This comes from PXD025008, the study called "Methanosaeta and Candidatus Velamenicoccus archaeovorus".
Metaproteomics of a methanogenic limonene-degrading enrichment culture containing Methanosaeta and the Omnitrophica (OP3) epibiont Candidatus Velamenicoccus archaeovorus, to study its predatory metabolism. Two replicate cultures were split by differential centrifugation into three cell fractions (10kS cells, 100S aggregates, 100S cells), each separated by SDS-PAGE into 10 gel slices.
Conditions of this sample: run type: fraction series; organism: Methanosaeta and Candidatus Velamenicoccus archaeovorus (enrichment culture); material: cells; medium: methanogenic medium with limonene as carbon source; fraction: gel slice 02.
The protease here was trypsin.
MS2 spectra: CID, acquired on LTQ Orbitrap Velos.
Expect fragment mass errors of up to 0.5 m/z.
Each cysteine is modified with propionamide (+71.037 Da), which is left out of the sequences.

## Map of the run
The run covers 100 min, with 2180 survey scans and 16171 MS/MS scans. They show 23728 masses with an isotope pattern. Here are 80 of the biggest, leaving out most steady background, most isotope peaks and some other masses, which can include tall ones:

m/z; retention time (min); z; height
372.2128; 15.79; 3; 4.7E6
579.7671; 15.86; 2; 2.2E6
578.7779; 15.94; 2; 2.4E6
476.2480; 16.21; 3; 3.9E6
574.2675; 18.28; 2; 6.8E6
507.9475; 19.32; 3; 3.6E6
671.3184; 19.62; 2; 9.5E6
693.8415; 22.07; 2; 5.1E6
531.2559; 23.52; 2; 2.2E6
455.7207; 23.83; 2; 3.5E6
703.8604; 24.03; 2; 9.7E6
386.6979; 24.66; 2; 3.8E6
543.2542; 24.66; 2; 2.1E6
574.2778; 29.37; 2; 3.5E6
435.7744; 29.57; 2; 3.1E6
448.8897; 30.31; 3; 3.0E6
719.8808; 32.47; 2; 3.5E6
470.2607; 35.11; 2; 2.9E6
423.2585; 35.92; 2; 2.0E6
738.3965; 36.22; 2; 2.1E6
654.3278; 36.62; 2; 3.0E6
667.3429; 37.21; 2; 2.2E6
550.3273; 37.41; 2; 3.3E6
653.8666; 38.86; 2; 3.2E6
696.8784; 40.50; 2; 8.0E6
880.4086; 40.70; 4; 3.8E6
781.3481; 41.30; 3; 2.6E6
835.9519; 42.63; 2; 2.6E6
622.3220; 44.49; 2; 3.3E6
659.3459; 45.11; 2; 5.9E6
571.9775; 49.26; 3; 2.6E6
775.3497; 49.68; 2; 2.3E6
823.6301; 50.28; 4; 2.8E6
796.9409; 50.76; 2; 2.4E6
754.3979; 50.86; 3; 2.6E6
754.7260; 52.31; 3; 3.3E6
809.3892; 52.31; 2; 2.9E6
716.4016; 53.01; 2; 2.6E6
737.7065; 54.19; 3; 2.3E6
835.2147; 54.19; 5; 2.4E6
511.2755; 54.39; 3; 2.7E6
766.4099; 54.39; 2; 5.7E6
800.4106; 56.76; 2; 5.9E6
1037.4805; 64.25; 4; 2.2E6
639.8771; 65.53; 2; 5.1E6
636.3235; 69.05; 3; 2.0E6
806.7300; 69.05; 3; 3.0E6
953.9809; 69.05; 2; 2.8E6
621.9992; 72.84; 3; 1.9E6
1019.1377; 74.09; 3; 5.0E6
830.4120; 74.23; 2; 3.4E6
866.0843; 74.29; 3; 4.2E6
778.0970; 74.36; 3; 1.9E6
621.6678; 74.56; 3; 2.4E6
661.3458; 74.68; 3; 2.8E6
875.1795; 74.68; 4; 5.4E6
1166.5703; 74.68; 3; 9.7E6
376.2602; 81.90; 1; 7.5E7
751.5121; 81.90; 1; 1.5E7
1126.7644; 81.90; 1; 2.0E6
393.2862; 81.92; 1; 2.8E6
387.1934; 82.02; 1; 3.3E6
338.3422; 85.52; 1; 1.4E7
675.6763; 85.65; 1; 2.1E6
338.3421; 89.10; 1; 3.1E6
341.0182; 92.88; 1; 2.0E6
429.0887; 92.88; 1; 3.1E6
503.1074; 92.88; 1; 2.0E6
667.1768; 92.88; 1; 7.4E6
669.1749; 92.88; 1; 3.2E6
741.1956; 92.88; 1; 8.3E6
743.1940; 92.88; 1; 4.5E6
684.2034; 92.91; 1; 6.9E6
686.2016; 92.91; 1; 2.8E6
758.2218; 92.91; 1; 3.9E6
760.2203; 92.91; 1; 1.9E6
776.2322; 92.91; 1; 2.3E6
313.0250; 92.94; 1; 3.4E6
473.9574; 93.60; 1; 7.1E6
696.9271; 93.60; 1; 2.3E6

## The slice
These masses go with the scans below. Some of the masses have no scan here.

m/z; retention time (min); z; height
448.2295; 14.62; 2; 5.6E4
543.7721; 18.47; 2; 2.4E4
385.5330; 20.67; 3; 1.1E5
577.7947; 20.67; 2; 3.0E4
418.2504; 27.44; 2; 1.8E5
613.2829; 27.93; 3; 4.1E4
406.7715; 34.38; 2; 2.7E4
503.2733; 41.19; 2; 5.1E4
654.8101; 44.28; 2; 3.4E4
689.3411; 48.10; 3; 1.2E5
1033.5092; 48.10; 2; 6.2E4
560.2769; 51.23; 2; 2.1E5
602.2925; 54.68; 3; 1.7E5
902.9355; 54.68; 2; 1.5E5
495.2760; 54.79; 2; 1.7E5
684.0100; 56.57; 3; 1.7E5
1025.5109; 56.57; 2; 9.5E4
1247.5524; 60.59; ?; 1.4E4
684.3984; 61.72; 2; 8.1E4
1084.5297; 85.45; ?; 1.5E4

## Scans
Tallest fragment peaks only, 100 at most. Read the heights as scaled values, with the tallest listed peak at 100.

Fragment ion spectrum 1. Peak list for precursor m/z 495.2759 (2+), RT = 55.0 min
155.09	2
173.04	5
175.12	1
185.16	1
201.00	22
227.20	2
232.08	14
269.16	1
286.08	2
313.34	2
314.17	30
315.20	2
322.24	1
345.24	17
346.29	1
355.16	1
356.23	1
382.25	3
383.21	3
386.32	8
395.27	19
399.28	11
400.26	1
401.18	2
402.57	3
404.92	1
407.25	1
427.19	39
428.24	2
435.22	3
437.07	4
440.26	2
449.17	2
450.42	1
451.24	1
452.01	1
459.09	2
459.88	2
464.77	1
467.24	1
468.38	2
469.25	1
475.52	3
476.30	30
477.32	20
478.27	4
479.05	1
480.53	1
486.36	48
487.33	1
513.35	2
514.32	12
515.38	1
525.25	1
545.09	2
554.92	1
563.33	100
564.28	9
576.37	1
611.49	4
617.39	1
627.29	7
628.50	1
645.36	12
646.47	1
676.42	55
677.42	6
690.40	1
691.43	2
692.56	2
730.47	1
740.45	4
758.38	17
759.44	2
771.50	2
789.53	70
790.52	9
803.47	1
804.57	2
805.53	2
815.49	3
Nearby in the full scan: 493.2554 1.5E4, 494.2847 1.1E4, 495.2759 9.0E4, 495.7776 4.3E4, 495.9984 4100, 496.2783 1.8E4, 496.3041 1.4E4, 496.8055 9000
Peak identities: 232.08 (y2); 345.24 (y3); 476.30 (y4); 563.33 (y5); 676.42 (y6); 789.53 (y7); 395.27 (y7++); 201.00 (b2); 314.17 (b3); 427.19 (b4); 514.32 (b5); 645.36 (b6); 758.38 (b7); 815.49 (b8); 386.32 (y7-H2O++); 627.29 (b6-H2O); 740.45 (b7-H2O); 173.04 (a2); 399.28 (a4); 486.36 (precursor-H2O++); 428.24 (b4 iso1); 515.38 (b5 iso1); 564.28 (y5 iso1); 646.47 (b6 iso1); 677.42 (y6 iso1); 759.44 (b7 iso1); 790.52 (y7 iso1)
Top candidate: AELLSMLGR
ID confidence: 99%

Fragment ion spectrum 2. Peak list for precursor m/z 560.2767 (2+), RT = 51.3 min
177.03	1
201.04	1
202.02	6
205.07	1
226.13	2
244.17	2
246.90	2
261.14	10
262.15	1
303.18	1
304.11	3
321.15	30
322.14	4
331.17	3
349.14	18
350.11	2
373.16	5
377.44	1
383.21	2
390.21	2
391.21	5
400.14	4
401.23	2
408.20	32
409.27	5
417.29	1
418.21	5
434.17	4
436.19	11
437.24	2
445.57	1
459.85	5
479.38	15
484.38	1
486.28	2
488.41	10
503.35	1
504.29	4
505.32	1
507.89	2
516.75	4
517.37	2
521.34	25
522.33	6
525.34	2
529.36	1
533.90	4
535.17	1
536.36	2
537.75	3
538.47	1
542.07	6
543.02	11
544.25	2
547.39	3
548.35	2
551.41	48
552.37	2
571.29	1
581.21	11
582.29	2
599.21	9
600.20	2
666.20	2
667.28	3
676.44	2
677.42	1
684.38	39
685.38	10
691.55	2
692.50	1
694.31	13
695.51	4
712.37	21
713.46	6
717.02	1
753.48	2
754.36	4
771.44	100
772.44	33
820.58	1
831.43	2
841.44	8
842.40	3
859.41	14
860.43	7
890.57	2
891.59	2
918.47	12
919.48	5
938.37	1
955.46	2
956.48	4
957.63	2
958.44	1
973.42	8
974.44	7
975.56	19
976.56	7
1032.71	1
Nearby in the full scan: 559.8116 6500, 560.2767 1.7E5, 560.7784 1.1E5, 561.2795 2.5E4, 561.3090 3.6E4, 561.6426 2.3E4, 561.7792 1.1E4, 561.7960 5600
Peak identities: 261.14 (y2); 408.20 (y3); 521.34 (y4); 684.38 (y5); 771.44 (y6); 918.47 (y7); 459.85 (y7++); 975.56 (y8); 488.41 (y8++); 516.75 (y9++); 202.02 (b3); 349.14 (b4); 436.19 (b5); 599.21 (b6); 712.37 (b7); 859.41 (b8); 973.42 (b9); 244.17 (y2-NH3); 390.21 (y3-H2O); 391.21 (y3-NH3); 504.29 (y4-NH3); 667.28 (y5-NH3); 754.36 (y6-NH3); 479.38 (y8-H2O++); 331.17 (b4-H2O); 418.21 (b5-H2O); 581.21 (b6-H2O); 694.31 (b7-H2O); 841.44 (b8-H2O); 955.46 (b9-H2O); 956.48 (b9-NH3); 321.15 (a4); 551.41 (precursor-H2O++); 350.11 (b4 iso1); 409.27 (y3 iso1); 437.24 (b5 iso1); 505.32 (y4-NH3 iso1); 522.33 (y4 iso1); 582.29 (b6-H2O iso1); 600.20 (b6 iso1); 685.38 (y5 iso1); 695.51 (b7-H2O iso1); 713.46 (b7 iso1); 772.44 (y6 iso1); 842.40 (b8-H2O iso1); 860.43 (b8 iso1); 919.48 (y7 iso1); 957.63 (b9-NH3 iso1); 976.56 (y8 iso1)
Top candidate: SGGFSYLFNK
ID confidence: 99%

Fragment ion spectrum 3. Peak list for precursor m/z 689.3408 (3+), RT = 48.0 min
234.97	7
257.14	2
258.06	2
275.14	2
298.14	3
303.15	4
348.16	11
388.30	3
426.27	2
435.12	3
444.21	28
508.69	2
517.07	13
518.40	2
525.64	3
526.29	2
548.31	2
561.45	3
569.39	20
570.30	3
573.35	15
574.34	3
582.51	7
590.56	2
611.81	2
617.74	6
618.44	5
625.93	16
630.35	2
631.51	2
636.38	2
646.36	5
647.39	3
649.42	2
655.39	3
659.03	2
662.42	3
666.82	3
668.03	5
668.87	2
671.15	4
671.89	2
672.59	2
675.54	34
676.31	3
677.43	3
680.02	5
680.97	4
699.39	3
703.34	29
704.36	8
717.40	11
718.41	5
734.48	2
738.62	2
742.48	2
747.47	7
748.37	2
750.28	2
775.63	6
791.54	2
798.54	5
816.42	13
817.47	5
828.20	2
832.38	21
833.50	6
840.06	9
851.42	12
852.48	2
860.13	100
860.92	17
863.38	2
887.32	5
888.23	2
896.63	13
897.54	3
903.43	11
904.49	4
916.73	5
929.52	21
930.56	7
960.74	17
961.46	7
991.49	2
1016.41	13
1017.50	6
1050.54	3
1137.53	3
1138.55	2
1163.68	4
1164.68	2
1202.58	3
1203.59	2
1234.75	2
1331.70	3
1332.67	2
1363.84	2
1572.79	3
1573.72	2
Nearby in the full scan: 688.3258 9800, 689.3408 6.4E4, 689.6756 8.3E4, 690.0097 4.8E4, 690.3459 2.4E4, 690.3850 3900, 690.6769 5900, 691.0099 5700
Peak identities: 275.14 (y2); 388.30 (y3); 646.36 (y5); 703.34 (y6); 832.38 (y7); 903.43 (y8); 1050.54 (y9); 525.64 (y9++); 1137.53 (y10); 569.39 (y10++); 625.93 (y11++); 675.54 (y12++); 747.47 (y14++); 860.13 (y16++); 348.16 (b3); 630.35 (b6); 717.40 (b7); 816.42 (b8); 929.52 (b9); 1016.41 (b10); 1163.68 (b11); 840.06 (b16++); 896.63 (b17++); 960.74 (b18++); 699.39 (b7-H2O); 573.35 (b5 or b11-H2O++); 647.39 (y5 iso1); 704.36 (y6 iso1); 718.41 (b7 iso1); 817.47 (b8 iso1); 833.50 (y7 iso1); 904.49 (y8 iso1); 930.56 (b9 iso1); 1017.50 (b10 iso1); 1138.55 (y10 iso1); 1164.68 (b11 iso1)
Top candidate: YAIPQGSVISM(ox)AEGEEIQK
ID confidence: 99%

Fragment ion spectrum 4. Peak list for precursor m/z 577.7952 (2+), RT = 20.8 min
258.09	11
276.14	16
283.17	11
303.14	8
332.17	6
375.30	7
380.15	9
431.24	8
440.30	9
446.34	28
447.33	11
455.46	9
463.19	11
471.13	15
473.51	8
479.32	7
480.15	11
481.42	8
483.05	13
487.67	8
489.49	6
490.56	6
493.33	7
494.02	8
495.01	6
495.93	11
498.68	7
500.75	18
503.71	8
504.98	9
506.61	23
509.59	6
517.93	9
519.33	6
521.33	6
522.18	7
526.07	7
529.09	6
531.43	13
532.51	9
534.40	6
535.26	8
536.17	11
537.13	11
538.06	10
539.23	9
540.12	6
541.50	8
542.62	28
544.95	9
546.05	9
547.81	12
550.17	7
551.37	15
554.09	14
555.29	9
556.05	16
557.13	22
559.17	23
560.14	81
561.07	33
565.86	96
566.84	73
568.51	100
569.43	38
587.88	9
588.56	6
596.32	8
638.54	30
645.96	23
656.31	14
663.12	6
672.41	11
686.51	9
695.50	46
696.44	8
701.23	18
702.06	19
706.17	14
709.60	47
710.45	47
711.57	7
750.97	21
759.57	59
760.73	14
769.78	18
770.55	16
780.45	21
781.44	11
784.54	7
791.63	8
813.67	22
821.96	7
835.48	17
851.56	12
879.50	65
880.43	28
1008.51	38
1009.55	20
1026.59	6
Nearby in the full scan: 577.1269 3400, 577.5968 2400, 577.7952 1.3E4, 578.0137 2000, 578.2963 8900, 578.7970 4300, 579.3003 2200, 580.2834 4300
Peak identities: 276.14 (y2); 375.30 (y3); 446.34 (y4); 672.41 (y6); 835.48 (y7); 780.45 (b6); 879.50 (b7); 1008.51 (b8); 303.14 (b2-NH3); 568.51 (precursor-H2O++); 447.33 (y4 iso1); 781.44 (b6 iso1); 880.43 (b7 iso1); 1009.55 (b8 iso1)
Top candidate: YRYPEAVEK
ID confidence: 99%

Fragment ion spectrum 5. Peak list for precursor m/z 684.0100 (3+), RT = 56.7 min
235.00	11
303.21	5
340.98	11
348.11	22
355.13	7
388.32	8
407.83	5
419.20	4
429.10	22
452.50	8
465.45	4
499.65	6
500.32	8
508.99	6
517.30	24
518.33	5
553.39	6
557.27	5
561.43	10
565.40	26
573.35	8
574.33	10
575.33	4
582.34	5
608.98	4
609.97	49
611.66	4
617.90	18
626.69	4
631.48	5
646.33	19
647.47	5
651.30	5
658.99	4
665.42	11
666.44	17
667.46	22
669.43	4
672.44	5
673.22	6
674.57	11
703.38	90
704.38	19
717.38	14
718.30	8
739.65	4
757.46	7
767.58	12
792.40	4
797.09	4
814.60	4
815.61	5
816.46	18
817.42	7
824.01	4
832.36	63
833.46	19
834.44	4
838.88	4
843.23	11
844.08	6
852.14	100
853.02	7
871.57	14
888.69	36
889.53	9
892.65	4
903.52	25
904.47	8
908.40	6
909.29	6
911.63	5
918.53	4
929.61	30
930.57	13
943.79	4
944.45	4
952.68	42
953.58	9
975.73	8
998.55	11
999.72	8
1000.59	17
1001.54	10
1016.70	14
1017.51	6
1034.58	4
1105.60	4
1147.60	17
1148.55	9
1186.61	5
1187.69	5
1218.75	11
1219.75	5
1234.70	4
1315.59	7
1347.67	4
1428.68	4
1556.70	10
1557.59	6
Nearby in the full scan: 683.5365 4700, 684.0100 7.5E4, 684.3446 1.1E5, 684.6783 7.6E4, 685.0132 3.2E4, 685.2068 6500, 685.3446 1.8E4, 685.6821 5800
Against scan 3, this peptide measures about 15.99 Da lighter. Shared peaks include that scan's b8, b9, b10, y3, y5, y6, y7 and y8. Moved by the same mass, divided by the ion's charge: scan 3's b11 to 1147.60, b17++ to 888.69, b18++ to 952.68, y9 to 1034.58, y10++ to 561.43.
Peak identities: 388.32 (y3); 517.30 (y4); 646.33 (y5); 703.38 (y6); 832.36 (y7); 903.52 (y8); 452.50 (y8++); 1034.58 (y9); 561.43 (y10++); 1234.70 (y11); 617.90 (y11++); 667.46 (y12++); 852.14 (y16++); 908.40 (y17++); 235.00 (b2); 348.11 (b3); 573.35 (b5); 717.38 (b7); 816.46 (b8); 929.61 (b9); 465.45 (b9++); 1016.70 (b10); 1147.60 (b11); 574.33 (b11++); 1218.75 (b12); 609.97 (b12++); 1347.67 (b13); 674.57 (b13++); 767.58 (b15++); 888.69 (b17++); 952.68 (b18++); 998.55 (b10-H2O); 565.40 (b11-H2O++); 665.42 (b13-H2O++); 518.33 (y4 iso1); 647.47 (y5 iso1); 704.38 (y6 iso1); 718.30 (b7 iso1); 817.42 (b8 iso1); 833.46 (y7 iso1); 904.47 (y8 iso1); 930.57 (b9 iso1); 999.72 (b10-H2O iso1); 1148.55 (b11 iso1); 1219.75 (b12 iso1)
Top candidate: YAIPQGSVISMAEGEEIQK
ID confidence: 99%

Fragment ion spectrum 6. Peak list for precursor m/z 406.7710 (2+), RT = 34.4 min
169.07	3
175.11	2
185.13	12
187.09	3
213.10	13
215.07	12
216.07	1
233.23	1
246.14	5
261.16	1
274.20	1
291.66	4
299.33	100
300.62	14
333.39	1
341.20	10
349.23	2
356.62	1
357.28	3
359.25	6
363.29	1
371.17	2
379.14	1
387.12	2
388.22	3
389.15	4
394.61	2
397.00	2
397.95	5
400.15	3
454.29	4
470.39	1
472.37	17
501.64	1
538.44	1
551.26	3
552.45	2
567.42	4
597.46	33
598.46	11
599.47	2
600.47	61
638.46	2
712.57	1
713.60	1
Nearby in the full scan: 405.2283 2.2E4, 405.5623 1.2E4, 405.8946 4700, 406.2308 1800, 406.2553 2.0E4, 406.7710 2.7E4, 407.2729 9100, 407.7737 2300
Peak identities: 246.14 (y2); 359.25 (y3); 472.37 (y4); 600.47 (y5); 300.62 (y5++); 357.28 (y6++); 213.10 (b2); 341.20 (b3); 454.29 (b4); 567.42 (b5); 185.13 (a2); 397.95 (precursor-H2O++)
Top candidate: VIQILAR
ID confidence: 99%

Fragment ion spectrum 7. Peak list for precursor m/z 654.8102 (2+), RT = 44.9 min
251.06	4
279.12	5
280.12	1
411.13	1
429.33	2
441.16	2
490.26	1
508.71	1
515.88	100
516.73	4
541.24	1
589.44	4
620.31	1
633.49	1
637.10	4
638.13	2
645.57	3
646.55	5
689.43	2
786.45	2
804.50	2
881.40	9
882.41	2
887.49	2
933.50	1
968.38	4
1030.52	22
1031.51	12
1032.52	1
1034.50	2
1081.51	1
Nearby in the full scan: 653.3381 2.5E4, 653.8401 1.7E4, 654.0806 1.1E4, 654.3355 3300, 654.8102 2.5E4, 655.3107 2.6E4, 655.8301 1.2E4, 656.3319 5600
Peak identities: 490.26 (y4); 1030.52 (y9); 515.88 (y9++); 589.44 (y10++); 279.12 (b2); 786.45 (y7-H2O); 251.06 (a2); 646.55 (precursor-NH3++); 1031.51 (y9 iso1)
Top candidate: MFPEDQAETLK
ID confidence: 99%

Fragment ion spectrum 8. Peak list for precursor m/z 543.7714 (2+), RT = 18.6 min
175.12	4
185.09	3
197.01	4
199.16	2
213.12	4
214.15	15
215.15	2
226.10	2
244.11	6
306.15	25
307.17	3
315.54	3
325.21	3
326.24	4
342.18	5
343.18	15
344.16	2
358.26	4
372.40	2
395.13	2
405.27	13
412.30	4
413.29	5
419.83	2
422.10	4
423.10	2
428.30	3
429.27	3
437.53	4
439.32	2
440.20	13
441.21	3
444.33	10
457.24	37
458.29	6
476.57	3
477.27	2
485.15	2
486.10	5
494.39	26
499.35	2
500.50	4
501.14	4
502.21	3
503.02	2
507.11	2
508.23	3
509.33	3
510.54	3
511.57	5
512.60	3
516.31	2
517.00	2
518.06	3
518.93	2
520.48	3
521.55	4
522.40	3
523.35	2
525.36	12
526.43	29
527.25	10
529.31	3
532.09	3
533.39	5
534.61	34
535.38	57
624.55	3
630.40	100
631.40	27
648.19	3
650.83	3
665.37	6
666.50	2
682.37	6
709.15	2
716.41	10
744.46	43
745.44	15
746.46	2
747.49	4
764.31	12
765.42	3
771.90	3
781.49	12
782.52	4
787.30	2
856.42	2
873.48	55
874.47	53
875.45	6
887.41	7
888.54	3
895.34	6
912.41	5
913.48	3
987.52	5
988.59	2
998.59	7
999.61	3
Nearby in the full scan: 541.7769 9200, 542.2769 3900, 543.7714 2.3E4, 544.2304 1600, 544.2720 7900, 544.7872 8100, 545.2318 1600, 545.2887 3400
Peak identities: 175.12 (y1); 306.15 (y2); 405.27 (y3); 533.39 (y4); 630.40 (y5); 744.46 (y6); 873.48 (y7); 987.52 (y8); 494.39 (y8++); 214.15 (b2); 343.18 (b3); 457.24 (b4); 682.37 (b6); 781.49 (b7); 912.41 (b8); 516.31 (y4-NH3); 856.42 (y7-NH3); 325.21 (b3-H2O); 326.24 (b3-NH3); 439.32 (b4-H2O); 440.20 (b4-NH3); 665.37 (b6-NH3); 764.31 (b7-NH3); 534.61 (precursor-H2O++); 441.21 (b4-NH3 iso1); 458.29 (b4 iso1); 631.40 (y5 iso1); 666.50 (b6-NH3 iso1); 745.44 (y6 iso1); 765.42 (b7-NH3 iso1); 782.52 (b7 iso1); 913.48 (b8 iso1); 988.59 (y8 iso1)
Top candidate: VNENPQVMR
ID confidence: 99%

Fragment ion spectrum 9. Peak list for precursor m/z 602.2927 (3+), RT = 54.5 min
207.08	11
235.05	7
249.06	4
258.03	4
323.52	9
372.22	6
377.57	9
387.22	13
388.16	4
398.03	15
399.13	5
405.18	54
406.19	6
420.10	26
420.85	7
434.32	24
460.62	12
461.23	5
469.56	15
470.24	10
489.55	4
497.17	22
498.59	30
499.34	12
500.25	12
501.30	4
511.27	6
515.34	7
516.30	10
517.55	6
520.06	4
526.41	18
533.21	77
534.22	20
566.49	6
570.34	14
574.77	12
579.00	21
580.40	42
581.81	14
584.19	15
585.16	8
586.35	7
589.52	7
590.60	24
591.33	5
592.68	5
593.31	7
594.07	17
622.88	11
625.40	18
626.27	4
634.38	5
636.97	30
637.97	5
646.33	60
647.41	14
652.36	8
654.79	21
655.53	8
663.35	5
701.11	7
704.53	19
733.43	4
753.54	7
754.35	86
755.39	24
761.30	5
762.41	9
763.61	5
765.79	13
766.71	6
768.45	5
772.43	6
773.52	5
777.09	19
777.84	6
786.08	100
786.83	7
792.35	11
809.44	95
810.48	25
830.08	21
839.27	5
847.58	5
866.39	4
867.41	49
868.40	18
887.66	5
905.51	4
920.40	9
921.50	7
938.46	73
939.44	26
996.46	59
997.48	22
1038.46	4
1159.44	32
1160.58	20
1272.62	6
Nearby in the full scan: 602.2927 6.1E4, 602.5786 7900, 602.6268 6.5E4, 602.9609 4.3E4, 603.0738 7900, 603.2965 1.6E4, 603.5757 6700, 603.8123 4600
Peak identities: 405.18 (y3); 533.21 (y4); 646.33 (y5); 809.44 (y6); 938.46 (y7); 526.41 (y8++); 654.79 (y10++); 704.53 (y11++); 786.08 (y12++); 235.05 (b2); 398.03 (b3); 497.17 (b4); 625.40 (b5); 754.35 (b6); 434.32 (b7++); 996.46 (b8); 498.59 (b8++); 1159.44 (b9); 580.40 (b9++); 1272.62 (b10); 636.97 (b10++); 830.08 (b13++); 387.22 (y3-H2O); 792.35 (y6-NH3); 920.40 (y7-H2O); 581.81 (y9-H2O++); 207.08 (a2); 867.41 (b7 or y13++); 399.13 (b3 iso1); 406.19 (y3 iso1); 534.22 (y4 iso1); 626.27 (b5 iso1); 647.41 (y5 iso1); 755.39 (b6 iso1); 810.48 (y6 iso1); 921.50 (y7-H2O iso1); 939.44 (y7 iso1); 997.48 (b8 iso1); 1160.58 (b9 iso1)
Top candidate: AYYVQEIEYIQEEK
ID confidence: 99%

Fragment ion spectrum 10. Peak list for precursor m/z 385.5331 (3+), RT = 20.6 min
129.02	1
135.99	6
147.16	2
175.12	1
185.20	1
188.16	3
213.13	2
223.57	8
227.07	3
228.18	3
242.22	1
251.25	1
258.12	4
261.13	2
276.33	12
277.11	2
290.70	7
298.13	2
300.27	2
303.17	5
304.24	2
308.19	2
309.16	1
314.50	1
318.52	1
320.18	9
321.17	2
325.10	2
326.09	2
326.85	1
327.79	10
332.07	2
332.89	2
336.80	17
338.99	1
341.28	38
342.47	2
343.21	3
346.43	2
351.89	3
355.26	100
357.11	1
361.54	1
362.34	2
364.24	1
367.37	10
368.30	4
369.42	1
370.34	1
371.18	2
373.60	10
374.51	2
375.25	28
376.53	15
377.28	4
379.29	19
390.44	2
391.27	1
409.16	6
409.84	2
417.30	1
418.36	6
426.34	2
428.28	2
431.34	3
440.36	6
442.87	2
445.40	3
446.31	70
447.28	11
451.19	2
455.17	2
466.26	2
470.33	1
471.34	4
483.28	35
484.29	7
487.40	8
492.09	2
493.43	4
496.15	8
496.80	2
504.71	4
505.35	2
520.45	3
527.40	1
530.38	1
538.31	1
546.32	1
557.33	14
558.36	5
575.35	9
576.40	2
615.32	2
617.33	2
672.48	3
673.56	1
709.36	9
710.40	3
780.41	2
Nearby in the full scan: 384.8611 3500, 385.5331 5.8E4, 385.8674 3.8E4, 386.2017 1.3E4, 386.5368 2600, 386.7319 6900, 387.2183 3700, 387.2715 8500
The same neutral mass as scan 4, at another charge and at about the same time. Recurring here: that scan's b6, y2, y3, y4 and y6.
Peak identities: 147.16 (y1); 276.33 (y2); 375.25 (y3); 446.31 (y4); 223.57 (y4++); 575.35 (y5); 672.48 (y6); 336.80 (y6++); 418.36 (y7++); 320.18 (b2); 483.28 (b3); 290.70 (b4++); 709.36 (b5); 355.26 (b5++); 780.41 (b6); 440.36 (b7++); 557.33 (y5-H2O); 327.79 (y6-H2O++); 303.17 (b2-NH3); 447.28 (y4 iso1); 484.29 (b3 iso1); 576.40 (y5 iso1); 673.56 (y6 iso1); 710.40 (b5 iso1)
Top candidate: YRYPEAVEK
ID confidence: 99%

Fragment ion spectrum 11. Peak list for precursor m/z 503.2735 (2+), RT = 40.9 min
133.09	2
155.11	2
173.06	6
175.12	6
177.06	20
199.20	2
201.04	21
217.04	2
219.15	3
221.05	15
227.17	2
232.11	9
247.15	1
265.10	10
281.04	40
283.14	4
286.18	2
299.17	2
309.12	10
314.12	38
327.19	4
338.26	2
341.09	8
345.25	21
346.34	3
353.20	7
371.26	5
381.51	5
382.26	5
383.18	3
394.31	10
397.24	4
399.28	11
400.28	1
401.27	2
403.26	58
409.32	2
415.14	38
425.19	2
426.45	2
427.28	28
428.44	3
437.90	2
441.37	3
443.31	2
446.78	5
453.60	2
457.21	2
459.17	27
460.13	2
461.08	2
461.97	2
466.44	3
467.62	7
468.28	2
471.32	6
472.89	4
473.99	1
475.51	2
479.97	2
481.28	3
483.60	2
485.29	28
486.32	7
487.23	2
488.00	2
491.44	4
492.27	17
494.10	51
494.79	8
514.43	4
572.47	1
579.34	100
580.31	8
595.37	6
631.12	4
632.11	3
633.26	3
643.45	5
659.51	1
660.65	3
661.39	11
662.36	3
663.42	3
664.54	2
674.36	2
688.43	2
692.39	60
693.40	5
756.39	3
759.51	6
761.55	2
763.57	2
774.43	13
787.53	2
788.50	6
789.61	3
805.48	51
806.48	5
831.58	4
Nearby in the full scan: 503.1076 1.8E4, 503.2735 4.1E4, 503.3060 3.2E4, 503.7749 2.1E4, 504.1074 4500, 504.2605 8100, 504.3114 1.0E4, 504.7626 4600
Against scan 1, this peptide measures about 16.00 Da heavier. Shared peaks include that scan's b2, b3, b4, b5, y2 and y3. Moved by the same mass: scan 1's b6 to 661.39, b7 to 774.43, b8 to 831.58, y4 to 492.27, y5 to 579.34.
Peak identities: 175.12 (y1); 232.11 (y2); 345.25 (y3); 492.27 (y4); 579.34 (y5); 692.39 (y6); 805.48 (y7); 403.26 (y7++); 201.04 (b2); 314.12 (b3); 427.28 (b4); 514.43 (b5); 661.39 (b6); 774.43 (b7); 831.58 (b8); 327.19 (y3-H2O); 787.53 (y7-H2O); 788.50 (y7-NH3); 394.31 (y7-H2O++); 756.39 (b7-H2O); 173.06 (a2); 286.18 (a3); 399.28 (a4); 494.10 (precursor-H2O++); 428.44 (b4 iso1); 580.31 (y5 iso1); 662.36 (b6 iso1); 693.40 (y6 iso1); 789.61 (y7-NH3 iso1); 806.48 (y7 iso1)
Top candidate: AELLSM(ox)LGR
ID confidence: 99%

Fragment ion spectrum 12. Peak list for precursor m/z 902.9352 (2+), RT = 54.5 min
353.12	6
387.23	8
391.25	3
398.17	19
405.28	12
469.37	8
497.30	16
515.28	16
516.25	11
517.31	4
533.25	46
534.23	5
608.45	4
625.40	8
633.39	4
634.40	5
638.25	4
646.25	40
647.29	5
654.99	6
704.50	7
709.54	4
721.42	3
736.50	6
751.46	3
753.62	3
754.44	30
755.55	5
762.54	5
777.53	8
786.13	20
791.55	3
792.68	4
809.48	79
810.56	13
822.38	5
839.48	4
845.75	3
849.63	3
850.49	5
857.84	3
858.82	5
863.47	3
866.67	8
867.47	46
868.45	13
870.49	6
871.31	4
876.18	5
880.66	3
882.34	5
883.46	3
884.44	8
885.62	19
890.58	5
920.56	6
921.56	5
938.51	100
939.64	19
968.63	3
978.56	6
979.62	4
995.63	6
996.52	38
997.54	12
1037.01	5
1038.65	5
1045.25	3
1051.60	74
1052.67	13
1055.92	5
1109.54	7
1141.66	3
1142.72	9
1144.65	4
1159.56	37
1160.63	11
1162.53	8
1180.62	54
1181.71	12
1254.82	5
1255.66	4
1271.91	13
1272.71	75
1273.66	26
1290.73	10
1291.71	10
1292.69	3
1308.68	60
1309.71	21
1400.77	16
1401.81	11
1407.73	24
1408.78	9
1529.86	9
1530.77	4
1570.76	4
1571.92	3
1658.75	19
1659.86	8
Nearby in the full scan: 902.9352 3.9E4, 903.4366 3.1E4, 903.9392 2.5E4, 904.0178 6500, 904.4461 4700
The same neutral mass as scan 9, in a different charge state and at about the same time. Recurring here: scan 9's y3, y4, y5, y6, y7, y10++, y11++ and y12++.
Peak identities: 405.28 (y3); 533.25 (y4); 646.25 (y5); 809.48 (y6); 938.51 (y7); 1051.60 (y8); 1180.62 (y9); 1308.68 (y10); 654.99 (y10++); 1407.73 (y11); 704.50 (y11++); 1570.76 (y12); 786.13 (y12++); 398.17 (b3); 497.30 (b4); 625.40 (b5); 754.44 (b6); 867.47 (b7); 996.52 (b8); 1159.56 (b9); 1272.71 (b10); 1400.77 (b11); 1529.86 (b12); 1658.75 (b13); 387.23 (y3-H2O); 515.28 (y4-H2O); 920.56 (y7-H2O); 1162.53 (y9-H2O); 1290.73 (y10-H2O); 1291.71 (y10-NH3); 608.45 (b5-NH3); 736.50 (b6-H2O); 850.49 (b7-NH3); 978.56 (b8-H2O); 1141.66 (b9-H2O); 469.37 (a4); 839.48 (a7); 534.23 (y4 iso1); 647.29 (y5 iso1); 755.55 (b6 iso1); 810.56 (y6 iso1); 868.45 (b7 iso1); 939.64 (y7 iso1); 997.54 (b8 iso1); 1052.67 (y8 iso1); 1160.63 (b9 iso1); 1181.71 (y9 iso1); 1273.66 (b10 iso1); 1292.69 (y10-NH3 iso1); 1309.71 (y10 iso1); 1401.81 (b11 iso1); 1408.78 (y11 iso1); 1530.77 (b12 iso1); 1571.92 (y12 iso1); 1659.86 (b13 iso1)
Top candidate: AYYVQEIEYIQEEK
ID confidence: 99%

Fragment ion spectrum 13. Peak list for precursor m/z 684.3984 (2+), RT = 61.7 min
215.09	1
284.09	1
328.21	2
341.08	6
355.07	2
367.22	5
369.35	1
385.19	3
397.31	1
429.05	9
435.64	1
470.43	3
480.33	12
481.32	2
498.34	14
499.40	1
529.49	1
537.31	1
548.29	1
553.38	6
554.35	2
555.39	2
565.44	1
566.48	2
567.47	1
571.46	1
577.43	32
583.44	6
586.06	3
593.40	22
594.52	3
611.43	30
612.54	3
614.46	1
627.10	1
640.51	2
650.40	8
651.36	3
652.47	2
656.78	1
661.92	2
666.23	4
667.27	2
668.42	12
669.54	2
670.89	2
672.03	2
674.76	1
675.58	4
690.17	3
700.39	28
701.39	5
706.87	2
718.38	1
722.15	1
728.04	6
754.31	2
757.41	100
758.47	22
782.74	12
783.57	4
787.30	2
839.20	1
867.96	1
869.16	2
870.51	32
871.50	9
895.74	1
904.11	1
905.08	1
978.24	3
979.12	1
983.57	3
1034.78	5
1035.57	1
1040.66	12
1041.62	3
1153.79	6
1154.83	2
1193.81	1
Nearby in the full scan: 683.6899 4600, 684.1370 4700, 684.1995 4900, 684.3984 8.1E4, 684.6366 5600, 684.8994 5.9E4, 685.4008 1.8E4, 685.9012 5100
Peak identities: 700.39 (y6); 757.41 (y7); 870.51 (y8); 983.57 (y9); 1040.66 (y10); 1153.79 (y11); 577.43 (y11++); 385.19 (b4); 498.34 (b5); 611.43 (b6); 668.42 (b7); 367.22 (b4-H2O); 480.33 (b5-H2O); 593.40 (b6-H2O); 650.40 (b7-H2O); 470.43 (a5); 583.44 (a6); 675.58 (precursor-H2O++); 481.32 (b5-H2O iso1); 499.40 (b5 iso1); 594.52 (b6-H2O iso1); 612.54 (b6 iso1); 651.36 (b7-H2O iso1); 669.54 (b7 iso1); 701.39 (y6 iso1); 758.47 (y7 iso1); 871.50 (y8 iso1); 1041.62 (y10 iso1); 1154.83 (y11 iso1)
Top candidate: TIIGLIGPEDALR
ID confidence: 99%

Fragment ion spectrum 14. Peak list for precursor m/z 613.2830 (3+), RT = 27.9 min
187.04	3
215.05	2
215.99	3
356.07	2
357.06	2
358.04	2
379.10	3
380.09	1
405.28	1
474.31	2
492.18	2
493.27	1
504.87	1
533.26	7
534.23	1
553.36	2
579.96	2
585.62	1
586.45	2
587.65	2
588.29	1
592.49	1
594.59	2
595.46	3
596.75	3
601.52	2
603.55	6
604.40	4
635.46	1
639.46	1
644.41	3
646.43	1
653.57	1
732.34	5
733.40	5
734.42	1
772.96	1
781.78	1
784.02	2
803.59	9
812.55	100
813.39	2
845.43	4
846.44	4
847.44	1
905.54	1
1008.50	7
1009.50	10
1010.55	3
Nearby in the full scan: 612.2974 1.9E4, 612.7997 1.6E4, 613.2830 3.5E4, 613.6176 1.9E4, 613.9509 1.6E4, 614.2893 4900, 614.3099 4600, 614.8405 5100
Peak identities: 533.26 (y4); 784.02 (y14++); 812.55 (y15++); 215.05 (b2); 596.75 (b12++); 803.59 (y15-H2O++); 644.41 (b13-H2O++); 187.04 (a2); 534.23 (y4 iso1)
Top candidate: TIGGSRDDMGDSIQETR
ID confidence: 99%

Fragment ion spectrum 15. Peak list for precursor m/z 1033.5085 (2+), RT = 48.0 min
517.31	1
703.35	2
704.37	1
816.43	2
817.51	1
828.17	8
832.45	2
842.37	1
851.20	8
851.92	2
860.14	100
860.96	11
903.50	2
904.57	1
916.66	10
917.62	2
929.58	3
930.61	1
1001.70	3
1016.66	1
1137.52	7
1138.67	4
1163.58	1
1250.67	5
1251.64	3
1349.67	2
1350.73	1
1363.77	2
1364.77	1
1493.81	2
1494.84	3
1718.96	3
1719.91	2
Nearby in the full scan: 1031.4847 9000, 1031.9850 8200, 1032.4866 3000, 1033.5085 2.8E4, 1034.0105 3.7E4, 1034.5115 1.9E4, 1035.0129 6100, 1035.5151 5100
The same neutral mass as scan 3, in a different charge state and at about the same time. The peaks in common include that scan's b9, b10, b11, y6, y7, y8, y10 and y16++.
Peak identities: 517.31 (y4); 703.35 (y6); 832.45 (y7); 903.50 (y8); 1137.52 (y10); 1250.67 (y11); 1493.81 (y14); 1718.96 (y16); 860.14 (y16++); 916.66 (y17++); 816.43 (b8); 929.58 (b9); 1016.66 (b10); 1163.58 (b11); 1363.77 (b13); 851.20 (y16-H2O++); 704.37 (y6 iso1); 817.51 (b8 iso1); 904.57 (y8 iso1); 930.61 (b9 iso1); 1138.67 (y10 iso1); 1251.64 (y11 iso1); 1364.77 (b13 iso1); 1719.91 (y16 iso1)
Top candidate: YAIPQGSVISM(ox)AEGEEIQK
ID confidence: 99%

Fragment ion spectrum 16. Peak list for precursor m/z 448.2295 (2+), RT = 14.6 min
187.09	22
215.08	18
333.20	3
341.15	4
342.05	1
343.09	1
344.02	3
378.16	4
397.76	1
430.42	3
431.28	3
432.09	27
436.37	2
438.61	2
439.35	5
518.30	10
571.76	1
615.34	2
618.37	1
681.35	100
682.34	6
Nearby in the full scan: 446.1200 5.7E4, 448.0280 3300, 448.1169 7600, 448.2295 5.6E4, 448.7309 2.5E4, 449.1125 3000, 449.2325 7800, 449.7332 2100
Peak identities: 518.30 (y5); 681.35 (y6); 341.15 (y6++); 215.08 (b2); 378.16 (b3); 187.09 (a2); 439.35 (precursor-H2O++); 682.34 (y6 iso1)
Top candidate: TLYGENAK
ID confidence: 90%

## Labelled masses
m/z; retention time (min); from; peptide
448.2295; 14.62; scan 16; TLYGENAK
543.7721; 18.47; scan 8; VNENPQVMR
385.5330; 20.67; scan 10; YRYPEAVEK
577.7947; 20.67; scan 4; YRYPEAVEK
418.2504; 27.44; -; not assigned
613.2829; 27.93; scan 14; TIGGSRDDMGDSIQETR
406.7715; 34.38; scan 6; VIQILAR
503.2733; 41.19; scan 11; AELLSM(ox)LGR
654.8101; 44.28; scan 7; MFPEDQAETLK
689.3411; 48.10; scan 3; YAIPQGSVISM(ox)AEGEEIQK
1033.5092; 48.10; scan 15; YAIPQGSVISM(ox)AEGEEIQK
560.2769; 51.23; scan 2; SGGFSYLFNK
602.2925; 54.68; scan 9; AYYVQEIEYIQEEK
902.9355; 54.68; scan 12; AYYVQEIEYIQEEK
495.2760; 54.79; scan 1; AELLSMLGR
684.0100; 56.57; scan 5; YAIPQGSVISMAEGEEIQK
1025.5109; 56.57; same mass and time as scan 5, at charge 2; YAIPQGSVISMAEGEEIQK
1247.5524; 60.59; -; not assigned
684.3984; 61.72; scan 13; TIIGLIGPEDALR
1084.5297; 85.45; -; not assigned